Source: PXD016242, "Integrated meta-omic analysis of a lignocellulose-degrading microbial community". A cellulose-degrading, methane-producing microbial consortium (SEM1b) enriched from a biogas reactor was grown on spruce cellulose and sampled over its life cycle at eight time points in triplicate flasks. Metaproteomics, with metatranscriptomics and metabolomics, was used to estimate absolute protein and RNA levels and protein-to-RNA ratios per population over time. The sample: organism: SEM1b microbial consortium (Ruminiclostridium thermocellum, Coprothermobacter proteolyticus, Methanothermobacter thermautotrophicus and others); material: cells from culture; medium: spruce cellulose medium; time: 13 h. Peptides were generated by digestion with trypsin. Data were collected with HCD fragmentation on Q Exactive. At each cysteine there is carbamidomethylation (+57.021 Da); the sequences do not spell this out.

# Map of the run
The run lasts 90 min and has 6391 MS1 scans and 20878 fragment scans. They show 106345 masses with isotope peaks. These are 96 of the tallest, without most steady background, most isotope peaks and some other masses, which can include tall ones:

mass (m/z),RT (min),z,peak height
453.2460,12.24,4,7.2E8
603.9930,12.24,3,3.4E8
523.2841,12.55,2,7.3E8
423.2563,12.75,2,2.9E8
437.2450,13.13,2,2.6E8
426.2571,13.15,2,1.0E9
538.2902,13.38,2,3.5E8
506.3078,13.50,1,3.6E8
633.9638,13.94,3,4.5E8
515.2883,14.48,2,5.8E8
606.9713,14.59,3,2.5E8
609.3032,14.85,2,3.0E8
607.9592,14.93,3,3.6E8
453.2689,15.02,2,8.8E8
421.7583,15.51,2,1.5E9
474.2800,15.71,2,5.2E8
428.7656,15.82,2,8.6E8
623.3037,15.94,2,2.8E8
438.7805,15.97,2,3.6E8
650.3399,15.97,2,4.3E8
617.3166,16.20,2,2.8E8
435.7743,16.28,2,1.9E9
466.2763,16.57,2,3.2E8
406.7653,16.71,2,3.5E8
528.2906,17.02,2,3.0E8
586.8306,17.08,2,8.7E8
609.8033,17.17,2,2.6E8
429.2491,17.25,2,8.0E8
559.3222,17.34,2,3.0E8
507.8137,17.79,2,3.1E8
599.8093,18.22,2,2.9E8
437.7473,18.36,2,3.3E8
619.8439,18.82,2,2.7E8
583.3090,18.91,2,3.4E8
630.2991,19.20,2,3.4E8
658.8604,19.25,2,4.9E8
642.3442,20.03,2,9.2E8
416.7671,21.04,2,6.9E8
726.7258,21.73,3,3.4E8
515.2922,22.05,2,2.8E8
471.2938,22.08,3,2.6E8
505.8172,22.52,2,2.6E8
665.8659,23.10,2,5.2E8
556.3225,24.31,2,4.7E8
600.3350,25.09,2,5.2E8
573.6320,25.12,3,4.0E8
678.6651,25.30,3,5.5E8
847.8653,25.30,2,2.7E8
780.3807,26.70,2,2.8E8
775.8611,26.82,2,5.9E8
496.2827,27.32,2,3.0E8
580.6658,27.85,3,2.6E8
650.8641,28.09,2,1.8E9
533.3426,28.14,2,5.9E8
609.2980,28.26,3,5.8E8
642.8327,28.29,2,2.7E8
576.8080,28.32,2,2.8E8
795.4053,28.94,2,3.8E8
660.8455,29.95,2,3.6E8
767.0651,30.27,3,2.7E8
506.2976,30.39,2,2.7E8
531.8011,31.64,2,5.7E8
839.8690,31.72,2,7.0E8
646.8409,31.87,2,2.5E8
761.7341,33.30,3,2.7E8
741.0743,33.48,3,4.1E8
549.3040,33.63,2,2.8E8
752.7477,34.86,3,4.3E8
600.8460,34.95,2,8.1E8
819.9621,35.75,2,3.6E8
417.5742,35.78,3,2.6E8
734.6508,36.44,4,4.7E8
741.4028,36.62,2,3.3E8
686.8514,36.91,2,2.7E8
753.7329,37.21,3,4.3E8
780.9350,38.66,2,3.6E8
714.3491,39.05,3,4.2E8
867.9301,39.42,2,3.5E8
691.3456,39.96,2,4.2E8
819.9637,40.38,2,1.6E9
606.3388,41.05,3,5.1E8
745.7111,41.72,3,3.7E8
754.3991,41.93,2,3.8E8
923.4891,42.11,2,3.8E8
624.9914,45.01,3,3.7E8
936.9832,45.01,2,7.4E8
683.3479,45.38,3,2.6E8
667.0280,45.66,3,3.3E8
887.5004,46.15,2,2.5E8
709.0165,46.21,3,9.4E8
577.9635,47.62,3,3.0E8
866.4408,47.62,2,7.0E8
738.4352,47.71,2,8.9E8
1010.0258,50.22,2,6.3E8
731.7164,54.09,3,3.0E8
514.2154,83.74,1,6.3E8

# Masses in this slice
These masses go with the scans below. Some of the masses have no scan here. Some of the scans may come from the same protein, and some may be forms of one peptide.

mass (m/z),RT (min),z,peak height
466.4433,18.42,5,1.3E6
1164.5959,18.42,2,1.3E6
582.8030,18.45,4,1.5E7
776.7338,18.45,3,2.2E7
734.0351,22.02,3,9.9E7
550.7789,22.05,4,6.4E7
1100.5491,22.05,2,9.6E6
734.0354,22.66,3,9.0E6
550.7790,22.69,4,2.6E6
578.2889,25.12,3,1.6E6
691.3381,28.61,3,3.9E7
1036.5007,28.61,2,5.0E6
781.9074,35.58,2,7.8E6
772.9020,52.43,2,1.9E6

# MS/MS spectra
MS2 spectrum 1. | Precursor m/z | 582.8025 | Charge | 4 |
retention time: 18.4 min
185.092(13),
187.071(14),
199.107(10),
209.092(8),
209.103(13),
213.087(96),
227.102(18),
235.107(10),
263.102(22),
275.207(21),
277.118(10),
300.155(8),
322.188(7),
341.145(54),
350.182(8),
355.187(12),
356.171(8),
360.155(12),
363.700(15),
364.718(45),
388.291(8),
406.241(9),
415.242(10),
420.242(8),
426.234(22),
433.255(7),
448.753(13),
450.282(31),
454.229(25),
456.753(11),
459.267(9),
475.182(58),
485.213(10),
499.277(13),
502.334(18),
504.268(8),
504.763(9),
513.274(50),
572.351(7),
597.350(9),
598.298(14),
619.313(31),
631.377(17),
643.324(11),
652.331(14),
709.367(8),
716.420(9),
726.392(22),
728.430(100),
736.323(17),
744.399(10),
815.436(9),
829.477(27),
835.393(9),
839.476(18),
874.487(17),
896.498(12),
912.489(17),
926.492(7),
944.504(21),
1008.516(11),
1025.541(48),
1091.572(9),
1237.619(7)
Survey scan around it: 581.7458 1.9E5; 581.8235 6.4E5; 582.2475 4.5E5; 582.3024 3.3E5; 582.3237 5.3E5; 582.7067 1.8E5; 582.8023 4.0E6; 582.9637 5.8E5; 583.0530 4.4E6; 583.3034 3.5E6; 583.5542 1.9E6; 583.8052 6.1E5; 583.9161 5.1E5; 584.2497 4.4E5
Call: KIAHFEIGEPDFDTPENIKK
Reliability: 0.99
From: Aminotransferase (COPRO5265_1194, B5Y9Q5, Coprothermobacter proteolyticus)
Peak annotations: 185.092 int PD-CO, 187.071 int GE, 199.107 int TP, 209.092 int EP-H2O, 209.103 int AH, 213.087 int PD, 227.102 int EP, 235.107 int DF-CO, 263.102 int DF, 275.207 y(2), 277.118 int FE, 300.155 int EIG, 322.188 int IAH, 341.145 int PEN, 355.187 b(6)-NH3 2+, 356.171 int AHF, 360.155 int PDF, 363.700 b(6) 2+, 364.718 y(6) 2+, 388.291 y(3), 406.241 y(7)-H2O 2+, 415.242 y(7) 2+, 420.242 b(7) 2+, 433.255 b(4)-NH3, 448.753 b(8) 2+, 450.282 b(4), 454.229 int PENI, 475.182 int PDFD, 485.213 int AHFE, 502.334 y(4), 504.268 b(9)-H2O 2+, 504.763 b(9)-NH3 2+, 513.274 b(9) 2+, 597.350 b(5), 619.313 b(11) 2+, 631.377 y(5), 643.324 y(11)-H2O 2+, 652.331 y(11) 2+, 709.367 b(6)-NH3, 726.392 b(6), 728.430 y(6), 829.477 y(7), 839.476 b(7), 896.498 b(8), 926.492 y(8)-H2O, 944.504 y(8), 1008.516 b(9)-NH3, 1025.541 b(9), 1091.572 y(9), 1237.619 b(11)
Probably mixed in: HIGPDTDVPAGDIGVGAR, 3+, precursor 582.96. Ions: 459.267 y(5), 572.351 y(6), 736.323 b(7), 744.399 y(8), 815.436 y(9), 835.393 b(8), 912.489 y(10)

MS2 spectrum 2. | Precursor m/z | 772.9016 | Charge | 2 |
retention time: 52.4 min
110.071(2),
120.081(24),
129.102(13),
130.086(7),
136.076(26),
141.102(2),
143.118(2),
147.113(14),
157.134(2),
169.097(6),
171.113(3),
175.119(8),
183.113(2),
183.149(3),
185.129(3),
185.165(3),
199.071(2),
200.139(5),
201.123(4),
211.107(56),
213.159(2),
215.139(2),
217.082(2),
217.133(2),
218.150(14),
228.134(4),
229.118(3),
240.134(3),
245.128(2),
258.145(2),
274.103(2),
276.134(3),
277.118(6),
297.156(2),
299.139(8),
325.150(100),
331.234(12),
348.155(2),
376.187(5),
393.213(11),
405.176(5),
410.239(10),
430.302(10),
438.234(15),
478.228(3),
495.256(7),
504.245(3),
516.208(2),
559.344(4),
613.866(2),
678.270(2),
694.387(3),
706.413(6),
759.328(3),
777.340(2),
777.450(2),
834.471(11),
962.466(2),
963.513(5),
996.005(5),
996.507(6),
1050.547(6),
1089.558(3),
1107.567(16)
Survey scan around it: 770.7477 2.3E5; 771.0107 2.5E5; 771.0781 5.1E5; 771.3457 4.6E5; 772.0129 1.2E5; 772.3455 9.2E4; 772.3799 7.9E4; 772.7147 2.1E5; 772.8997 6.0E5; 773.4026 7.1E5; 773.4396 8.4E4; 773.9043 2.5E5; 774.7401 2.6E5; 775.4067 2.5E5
Call: LN[-17.0265]NLGSEGAFEVLAK
Reliability: 0.50
Alternative assignments: LNN[-17.0265]LGSEGAFEVLAK, probability 0.20; something else, probability 0.30
Localization is not certain.
From: Aminotransferase (COPRO5265_1194, B5Y9Q5, Coprothermobacter proteolyticus), if the peptide is right
Peak annotations for the first candidate: 120.081 imm(F), 129.102 y(1)-H2O, 130.086 y(1)-NH3, 143.118 int LG-CO, 147.113 y(1), 157.134 int LA-CO, 171.113 int LG, 183.113 a(2), 185.129 int LA, 185.165 int VL-CO, 199.071 int SE-H2O, 200.139 y(2)-H2O, 201.123 y(2)-NH3, 211.107 b(2), 213.159 int VL, 217.082 int SE, 218.150 y(2), 228.134 int NL, 229.118 int EV, 240.134 int LGS-H2O, 258.145 int LGS, 274.103 int GSE, 276.134 int GAF, 277.118 int FE, 297.156 a(3), 325.150 b(3), 331.234 y(3), 348.155 int AFE, 376.187 int FEV, 405.176 int EGAF, 410.239 a(4), 430.302 y(4), 438.234 b(4), 478.228 b(5)-NH3, 495.256 b(5), 559.344 y(5), 706.413 y(6), 777.450 y(7), 834.471 y(8), 963.513 y(9), 1050.547 y(10), 1089.558 y(11)-H2O, 1107.567 y(11)

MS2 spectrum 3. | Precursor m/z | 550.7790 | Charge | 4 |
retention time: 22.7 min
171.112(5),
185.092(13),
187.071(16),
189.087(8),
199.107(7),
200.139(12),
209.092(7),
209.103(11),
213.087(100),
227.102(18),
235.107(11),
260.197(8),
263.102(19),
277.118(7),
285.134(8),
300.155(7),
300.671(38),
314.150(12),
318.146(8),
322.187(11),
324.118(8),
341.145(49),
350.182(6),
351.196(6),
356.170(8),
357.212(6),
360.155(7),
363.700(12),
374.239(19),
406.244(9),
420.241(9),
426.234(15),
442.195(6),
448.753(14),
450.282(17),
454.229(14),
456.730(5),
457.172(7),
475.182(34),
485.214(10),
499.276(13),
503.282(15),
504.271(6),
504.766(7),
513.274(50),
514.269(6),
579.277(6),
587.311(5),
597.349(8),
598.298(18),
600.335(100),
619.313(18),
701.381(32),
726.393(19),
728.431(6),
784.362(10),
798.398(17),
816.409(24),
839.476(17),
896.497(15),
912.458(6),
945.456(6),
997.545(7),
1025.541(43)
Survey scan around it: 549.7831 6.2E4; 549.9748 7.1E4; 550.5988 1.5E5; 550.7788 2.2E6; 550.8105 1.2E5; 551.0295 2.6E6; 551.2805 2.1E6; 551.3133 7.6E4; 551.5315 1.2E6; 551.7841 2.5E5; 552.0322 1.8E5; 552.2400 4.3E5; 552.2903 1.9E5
Relative to scan 1, this peptide measures about 128.09 Da lighter. The peaks in common include scan 1's b(6) 2+, b(7), b(7) 2+, b(8), b(8) 2+, b(9), b(9) 2+ and b(11) 2+. Moved by the same mass, divided by the ion's charge: that scan's y(3) to 260.197 (y(2) here), y(4) to 374.239 (y(3) here), y(5) to 503.282 (y(4) here), y(6) to 600.335 (y(5) here), y(6) 2+ to 300.671 (y(5) 2+ here).
Call: KIAHFEIGEPDFDTPENIK
Reliability: 0.99
From: Aminotransferase (COPRO5265_1194, B5Y9Q5, Coprothermobacter proteolyticus)
Peak annotations: 171.112 int IG, 185.092 int PD-CO, 187.071 int GE, 199.107 int TP, 209.092 int EP-H2O, 209.103 int AH, 213.087 int PD, 227.102 int EP, 235.107 int DF-CO, 260.197 y(2), 263.102 int DF, 277.118 int FE, 285.134 int HF, 300.155 int EIG, 300.671 y(5) 2+, 322.187 int IAH, 341.145 int PEN, 351.196 y(6) 2+, 356.170 int AHF, 357.212 y(3)-NH3, 360.155 int PDF, 363.700 b(6) 2+, 374.239 y(3), 420.241 b(7) 2+, 442.195 int TPEN, 448.753 b(8) 2+, 450.282 b(4), 454.229 int PENI, 475.182 int PDFD, 485.214 int AHFE, 503.282 y(4), 504.271 b(9)-H2O 2+, 513.274 b(9) 2+, 579.277 y(10)-H2O 2+, 597.349 b(5), 600.335 y(5), 619.313 b(11) 2+, 701.381 y(6), 726.393 b(6), 798.398 y(7)-H2O, 816.409 y(7), 839.476 b(7), 896.497 b(8), 997.545 a(9), 1025.541 b(9)

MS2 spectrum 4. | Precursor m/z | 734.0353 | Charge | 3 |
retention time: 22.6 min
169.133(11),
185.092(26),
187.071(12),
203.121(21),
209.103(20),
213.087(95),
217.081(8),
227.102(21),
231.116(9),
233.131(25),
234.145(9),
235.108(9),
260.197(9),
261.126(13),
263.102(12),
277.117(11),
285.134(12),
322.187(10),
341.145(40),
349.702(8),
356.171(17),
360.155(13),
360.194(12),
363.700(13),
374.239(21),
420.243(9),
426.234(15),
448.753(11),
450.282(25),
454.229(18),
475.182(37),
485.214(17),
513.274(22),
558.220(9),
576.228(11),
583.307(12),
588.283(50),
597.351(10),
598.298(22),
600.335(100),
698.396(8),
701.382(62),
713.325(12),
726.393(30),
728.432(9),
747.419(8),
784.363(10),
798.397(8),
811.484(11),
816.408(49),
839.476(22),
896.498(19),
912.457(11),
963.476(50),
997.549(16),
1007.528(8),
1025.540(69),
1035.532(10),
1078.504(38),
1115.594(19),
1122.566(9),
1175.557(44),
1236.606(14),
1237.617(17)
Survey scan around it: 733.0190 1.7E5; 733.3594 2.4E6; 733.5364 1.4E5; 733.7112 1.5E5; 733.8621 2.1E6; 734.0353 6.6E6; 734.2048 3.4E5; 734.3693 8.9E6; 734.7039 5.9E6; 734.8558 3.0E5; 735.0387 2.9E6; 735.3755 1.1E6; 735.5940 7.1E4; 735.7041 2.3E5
Same neutral mass as scan 3, at another charge and at about the same time. Shared peaks include scan 3's b(8) 2+, b(9), b(9) 2+, y(2), y(3), y(5), y(6) and y(7).
Call: KIAHFEIGEPDFDTPENIK
Reliability: 0.99
From: Aminotransferase (COPRO5265_1194, B5Y9Q5, Coprothermobacter proteolyticus)
Peak annotations: 185.092 int PD-CO, 187.071 int GE, 209.103 int AH, 213.087 int PD, 217.081 int DT, 227.102 int EP, 235.108 int DF-CO, 260.197 y(2), 263.102 int DF, 277.117 int FE, 285.134 int HF, 322.187 int IAH, 341.145 int PEN, 356.171 int AHF, 360.155 int PDF, 363.700 b(6) 2+, 374.239 y(3), 420.243 b(7) 2+, 448.753 b(8) 2+, 450.282 b(4), 454.229 int PENI, 475.182 int PDFD, 485.214 int AHFE, 513.274 b(9) 2+, 576.228 int PDFDT, 583.307 y(5)-NH3, 588.283 y(10) 2+, 597.351 b(5), 600.335 y(5), 698.396 a(6), 701.382 y(6), 726.393 b(6), 798.397 y(7)-H2O, 811.484 a(7), 816.408 y(7), 839.476 b(7), 896.498 b(8), 963.476 y(8), 997.549 a(9), 1007.528 b(9)-H2O, 1025.540 b(9), 1078.504 y(9), 1175.557 y(10), 1237.617 b(11)

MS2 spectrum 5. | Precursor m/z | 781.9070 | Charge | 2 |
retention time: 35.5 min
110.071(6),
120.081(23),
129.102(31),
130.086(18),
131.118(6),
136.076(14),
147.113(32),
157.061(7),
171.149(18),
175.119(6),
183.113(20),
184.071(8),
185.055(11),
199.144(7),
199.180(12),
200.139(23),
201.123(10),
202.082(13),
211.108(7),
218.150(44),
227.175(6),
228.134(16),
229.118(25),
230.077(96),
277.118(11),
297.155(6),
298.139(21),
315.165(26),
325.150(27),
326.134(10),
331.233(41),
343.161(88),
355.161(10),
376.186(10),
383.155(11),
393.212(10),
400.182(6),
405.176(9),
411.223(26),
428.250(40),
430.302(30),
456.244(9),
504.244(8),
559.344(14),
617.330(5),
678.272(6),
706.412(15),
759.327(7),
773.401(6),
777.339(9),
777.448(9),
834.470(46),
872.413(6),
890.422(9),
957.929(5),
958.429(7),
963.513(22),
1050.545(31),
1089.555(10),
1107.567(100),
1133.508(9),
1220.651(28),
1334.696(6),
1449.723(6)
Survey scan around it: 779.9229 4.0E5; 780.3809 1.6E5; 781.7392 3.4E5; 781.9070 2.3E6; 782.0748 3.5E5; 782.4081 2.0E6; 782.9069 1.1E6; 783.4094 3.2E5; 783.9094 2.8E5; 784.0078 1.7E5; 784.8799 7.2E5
Call: LN[+0.9840]NLGSEGAFEVLAK
Reliability: 0.80
Alternative assignments: LNN[+0.9840]LGSEGAFEVLAK, probability 0.15
Localization is not certain.
From: Aminotransferase (COPRO5265_1194, B5Y9Q5, Coprothermobacter proteolyticus)
Peak annotations for the first candidate: 120.081 imm(F), 129.102 y(1)-H2O, 130.086 y(1)-NH3, 147.113 y(1), 200.139 y(2)-H2O, 201.123 a(2), 202.082 int N[+0.9840]N-CO, 211.108 b(2)-H2O, 218.150 y(2), 228.134 int NL, 229.118 b(2), 230.077 int N[+0.9840]N, 277.118 int FE, 315.165 a(3), 325.150 b(3)-H2O, 326.134 b(3)-NH3, 331.233 y(3), 343.161 b(3), 376.186 int FEV, 400.182 int N[+0.9840]NLG, 405.176 int EGAF, 428.250 a(4), 430.302 y(4), 456.244 b(4), 559.344 y(5), 706.412 y(6), 777.448 y(7), 834.470 y(8), 963.513 y(9), 1050.545 y(10), 1089.555 y(11)-H2O, 1107.567 y(11), 1133.508 b(11), 1220.651 y(12), 1334.696 y(13), 1449.723 y(14)

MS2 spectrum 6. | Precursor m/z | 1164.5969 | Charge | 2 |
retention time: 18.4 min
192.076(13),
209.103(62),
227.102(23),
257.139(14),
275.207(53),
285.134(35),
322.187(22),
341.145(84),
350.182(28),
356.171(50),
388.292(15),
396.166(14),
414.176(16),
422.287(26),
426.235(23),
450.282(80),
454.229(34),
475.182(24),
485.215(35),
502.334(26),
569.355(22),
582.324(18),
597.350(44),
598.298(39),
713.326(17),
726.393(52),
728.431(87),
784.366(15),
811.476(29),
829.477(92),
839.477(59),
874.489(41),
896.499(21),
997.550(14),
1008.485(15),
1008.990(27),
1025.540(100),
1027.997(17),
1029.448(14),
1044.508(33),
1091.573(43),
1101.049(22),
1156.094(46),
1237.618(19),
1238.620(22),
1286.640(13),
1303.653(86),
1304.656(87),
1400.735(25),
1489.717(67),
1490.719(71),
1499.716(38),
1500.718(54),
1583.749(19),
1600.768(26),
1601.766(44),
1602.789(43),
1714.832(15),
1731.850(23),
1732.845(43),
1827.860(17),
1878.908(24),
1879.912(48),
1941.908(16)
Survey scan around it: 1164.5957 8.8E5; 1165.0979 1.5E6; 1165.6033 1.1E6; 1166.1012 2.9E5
Same neutral mass as scan 1, at another charge and at about the same time. Recurring here: that scan's b(9), b(11), y(2), y(3), y(4), y(6), y(7) and y(9).
Call: KIAHFEIGEPDFDTPENIKK
Reliability: 0.99
From: Aminotransferase (COPRO5265_1194, B5Y9Q5, Coprothermobacter proteolyticus)
Peak annotations: 209.103 int AH, 227.102 int EP, 257.139 int HF-CO, 275.207 y(2), 285.134 int HF, 322.187 int IAH, 341.145 int PEN, 356.171 int AHF, 388.292 y(3), 396.166 int HFE-H2O, 414.176 int HFE, 422.287 a(4), 450.282 b(4), 454.229 int PENI, 475.182 int PDFD, 485.215 int AHFE, 502.334 y(4), 569.355 a(5), 582.324 int PENIK, 597.350 b(5), 726.393 b(6), 728.431 y(6), 829.477 y(7), 839.477 b(7), 896.499 b(8), 997.550 a(9), 1008.485 y(17) 2+, 1008.990 y(17) 2+ 13C, 1025.540 b(9), 1091.573 y(9), 1156.094 parent-NH3 2+, 1237.618 b(11), 1238.620 b(11) 13C, 1303.653 y(11), 1304.656 y(11) 13C, 1489.717 y(13), 1490.719 y(13) 13C, 1499.716 b(13), 1500.718 b(13) 13C, 1583.749 b(14)-NH3, 1600.768 b(14), 1601.766 b(14) 13C, 1602.789 y(14), 1731.850 y(15), 1732.845 y(15) 13C, 1878.908 y(16), 1879.912 y(16) 13C

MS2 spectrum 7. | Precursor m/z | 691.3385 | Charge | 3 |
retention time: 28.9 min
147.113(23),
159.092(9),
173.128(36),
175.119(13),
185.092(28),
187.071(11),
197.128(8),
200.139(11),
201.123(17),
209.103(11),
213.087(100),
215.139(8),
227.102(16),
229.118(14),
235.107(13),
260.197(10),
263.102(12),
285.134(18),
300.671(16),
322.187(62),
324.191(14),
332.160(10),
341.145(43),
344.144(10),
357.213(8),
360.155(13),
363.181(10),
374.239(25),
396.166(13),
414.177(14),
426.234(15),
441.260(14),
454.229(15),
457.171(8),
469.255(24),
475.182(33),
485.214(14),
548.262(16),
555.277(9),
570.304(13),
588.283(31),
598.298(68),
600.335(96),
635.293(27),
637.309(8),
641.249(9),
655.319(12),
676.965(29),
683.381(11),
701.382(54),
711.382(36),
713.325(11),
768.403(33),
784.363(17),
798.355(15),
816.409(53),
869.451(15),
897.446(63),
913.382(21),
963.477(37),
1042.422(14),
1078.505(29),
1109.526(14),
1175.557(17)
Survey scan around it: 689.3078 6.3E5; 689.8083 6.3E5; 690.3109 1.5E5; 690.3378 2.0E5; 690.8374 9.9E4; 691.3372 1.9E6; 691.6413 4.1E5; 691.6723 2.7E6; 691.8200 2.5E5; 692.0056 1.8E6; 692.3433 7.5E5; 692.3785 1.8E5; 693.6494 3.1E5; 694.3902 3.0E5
Against scan 4, this peptide measures about 128.09 Da lighter. Shared peaks include that scan's y(3), y(5), y(6), y(7), y(8), y(9), y(10) and y(10) 2+. Shifted by that mass: scan 4's b(4) to 322.187 (b(3) here), b(5) to 469.255 (b(4) here), b(6) to 598.298 (b(5) here), b(7) to 711.382 (b(6) here), b(8) to 768.403 (b(7) here).
Call: IAHFEIGEPDFDTPENIK
Reliability: 0.99
From: Aminotransferase (COPRO5265_1194, B5Y9Q5, Coprothermobacter proteolyticus)
Peak annotations: 147.113 y(1), 185.092 int PD-CO, 187.071 int GE, 209.103 int AH, 213.087 int PD, 227.102 int EP, 235.107 int DF-CO, 260.197 y(2), 263.102 int DF, 285.134 int HF, 300.671 y(5) 2+, 322.187 b(3), 341.145 int PEN, 357.213 y(3)-NH3, 360.155 int PDF, 374.239 y(3), 396.166 int HFE-H2O, 414.177 int HFE, 441.260 a(4), 454.229 int PENI, 469.255 b(4), 475.182 int PDFD, 485.214 int AHFE, 570.304 a(5), 588.283 y(10) 2+, 598.298 b(5), 600.335 y(5), 701.382 y(6), 711.382 b(6), 768.403 b(7), 816.409 y(7), 869.451 a(8), 897.446 b(8), 963.477 y(8), 1078.505 y(9), 1109.526 b(10), 1175.557 y(10)

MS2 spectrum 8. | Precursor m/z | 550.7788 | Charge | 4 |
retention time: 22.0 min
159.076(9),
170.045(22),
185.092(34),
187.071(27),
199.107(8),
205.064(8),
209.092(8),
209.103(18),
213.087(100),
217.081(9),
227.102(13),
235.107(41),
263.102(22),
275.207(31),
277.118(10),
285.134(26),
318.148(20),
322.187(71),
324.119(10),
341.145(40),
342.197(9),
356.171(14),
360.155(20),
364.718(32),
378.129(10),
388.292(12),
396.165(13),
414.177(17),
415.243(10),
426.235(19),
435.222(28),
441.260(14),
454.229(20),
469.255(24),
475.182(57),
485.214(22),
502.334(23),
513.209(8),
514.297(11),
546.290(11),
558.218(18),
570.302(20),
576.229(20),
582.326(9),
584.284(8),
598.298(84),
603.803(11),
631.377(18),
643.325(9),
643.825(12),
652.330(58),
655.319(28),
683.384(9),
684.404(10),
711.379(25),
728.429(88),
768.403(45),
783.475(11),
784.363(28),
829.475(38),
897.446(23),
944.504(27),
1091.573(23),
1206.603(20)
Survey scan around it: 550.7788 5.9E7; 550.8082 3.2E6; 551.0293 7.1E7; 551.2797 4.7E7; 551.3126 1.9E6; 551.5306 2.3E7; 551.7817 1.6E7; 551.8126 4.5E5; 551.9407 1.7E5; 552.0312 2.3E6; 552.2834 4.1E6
Compared with scan 7, this peptide measures about 128.09 Da heavier. Shared peaks include scan 7's b(3), b(4), b(5), b(6), b(7) and b(8). Shifted by that mass, divided by the ion's charge: scan 7's y(1) to 275.207 (y(2) here), y(2) to 388.292 (y(3) here), y(3) to 502.334 (y(4) here), y(5) to 728.429 (y(6) here), y(5) 2+ to 364.718 (y(6) 2+ here).
Call: IAHFEIGEPDFDTPENIKK
Reliability: 0.99
From: Aminotransferase (COPRO5265_1194, B5Y9Q5, Coprothermobacter proteolyticus)
Peak annotations: 159.076 int GE-CO, 185.092 int PD-CO, 187.071 int GE, 199.107 int TP, 209.092 int EP-H2O, 209.103 int AH, 213.087 int PD, 217.081 int DT, 227.102 int EP, 235.107 int DF-CO, 263.102 int DF, 275.207 y(2), 277.118 int FE, 285.134 int HF, 322.187 b(3), 341.145 int PEN, 356.171 int AHF, 360.155 int PDF, 364.718 y(6) 2+, 378.129 int DFD, 388.292 y(3), 396.165 int HFE-H2O, 414.177 int HFE, 415.243 y(7) 2+, 435.222 y(11) 3+, 441.260 a(4), 454.229 int PENI, 469.255 b(4), 475.182 int PDFD, 485.214 int AHFE, 502.334 y(4), 546.290 y(9) 2+, 570.302 a(5), 576.229 int PDFDT, 582.326 int PENIK, 598.298 b(5), 603.803 y(10) 2+, 631.377 y(5), 643.325 y(11)-H2O 2+, 643.825 y(11)-H2O 2+ 13C, 652.330 y(11) 2+, 683.384 a(6), 711.379 b(6), 728.429 y(6), 768.403 b(7), 829.475 y(7), 897.446 b(8), 944.504 y(8), 1091.573 y(9), 1206.603 y(10)
Probably mixed in: M[+15.9949]GIVGLPNVGK, 2+, precursor 550.81. Ions: 205.064 b(2), 318.148 b(3), 514.297 y(5), 684.404 y(7), 783.475 y(8)

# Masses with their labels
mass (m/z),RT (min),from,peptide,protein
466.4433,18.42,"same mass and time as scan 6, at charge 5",KIAHFEIGEPDFDTPENIKK,Aminotransferase (B5Y9Q5)
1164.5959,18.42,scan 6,KIAHFEIGEPDFDTPENIKK,Aminotransferase (B5Y9Q5)
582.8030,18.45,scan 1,KIAHFEIGEPDFDTPENIKK,Aminotransferase (B5Y9Q5)
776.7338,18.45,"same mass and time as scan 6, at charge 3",KIAHFEIGEPDFDTPENIKK,Aminotransferase (B5Y9Q5)
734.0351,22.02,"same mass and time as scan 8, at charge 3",IAHFEIGEPDFDTPENIKK,Aminotransferase (B5Y9Q5)
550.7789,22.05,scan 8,IAHFEIGEPDFDTPENIKK,Aminotransferase (B5Y9Q5)
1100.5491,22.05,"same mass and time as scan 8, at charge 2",IAHFEIGEPDFDTPENIKK,Aminotransferase (B5Y9Q5)
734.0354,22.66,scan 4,KIAHFEIGEPDFDTPENIK,Aminotransferase (B5Y9Q5)
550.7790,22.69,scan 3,KIAHFEIGEPDFDTPENIK,Aminotransferase (B5Y9Q5)
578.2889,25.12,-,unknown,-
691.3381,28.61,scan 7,IAHFEIGEPDFDTPENIK,Aminotransferase (B5Y9Q5)
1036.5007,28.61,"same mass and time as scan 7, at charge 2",IAHFEIGEPDFDTPENIK,Aminotransferase (B5Y9Q5)
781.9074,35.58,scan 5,LN[+0.9840]NLGSEGAFEVLAK (site uncertain),Aminotransferase (B5Y9Q5)
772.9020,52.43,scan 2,LN[-17.0265]NLGSEGAFEVLAK (uncertain),"Aminotransferase (B5Y9Q5), if the peptide is right"

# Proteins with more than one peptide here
- Scans 1, 3, 4, 5, 6, 7 and 8: 5 peptides of Aminotransferase (COPRO5265_1194, B5Y9Q5, Coprothermobacter proteolyticus). These scans cover residues 8-22 and 32-51 of its 391 residues. Scan 2 may belong here too.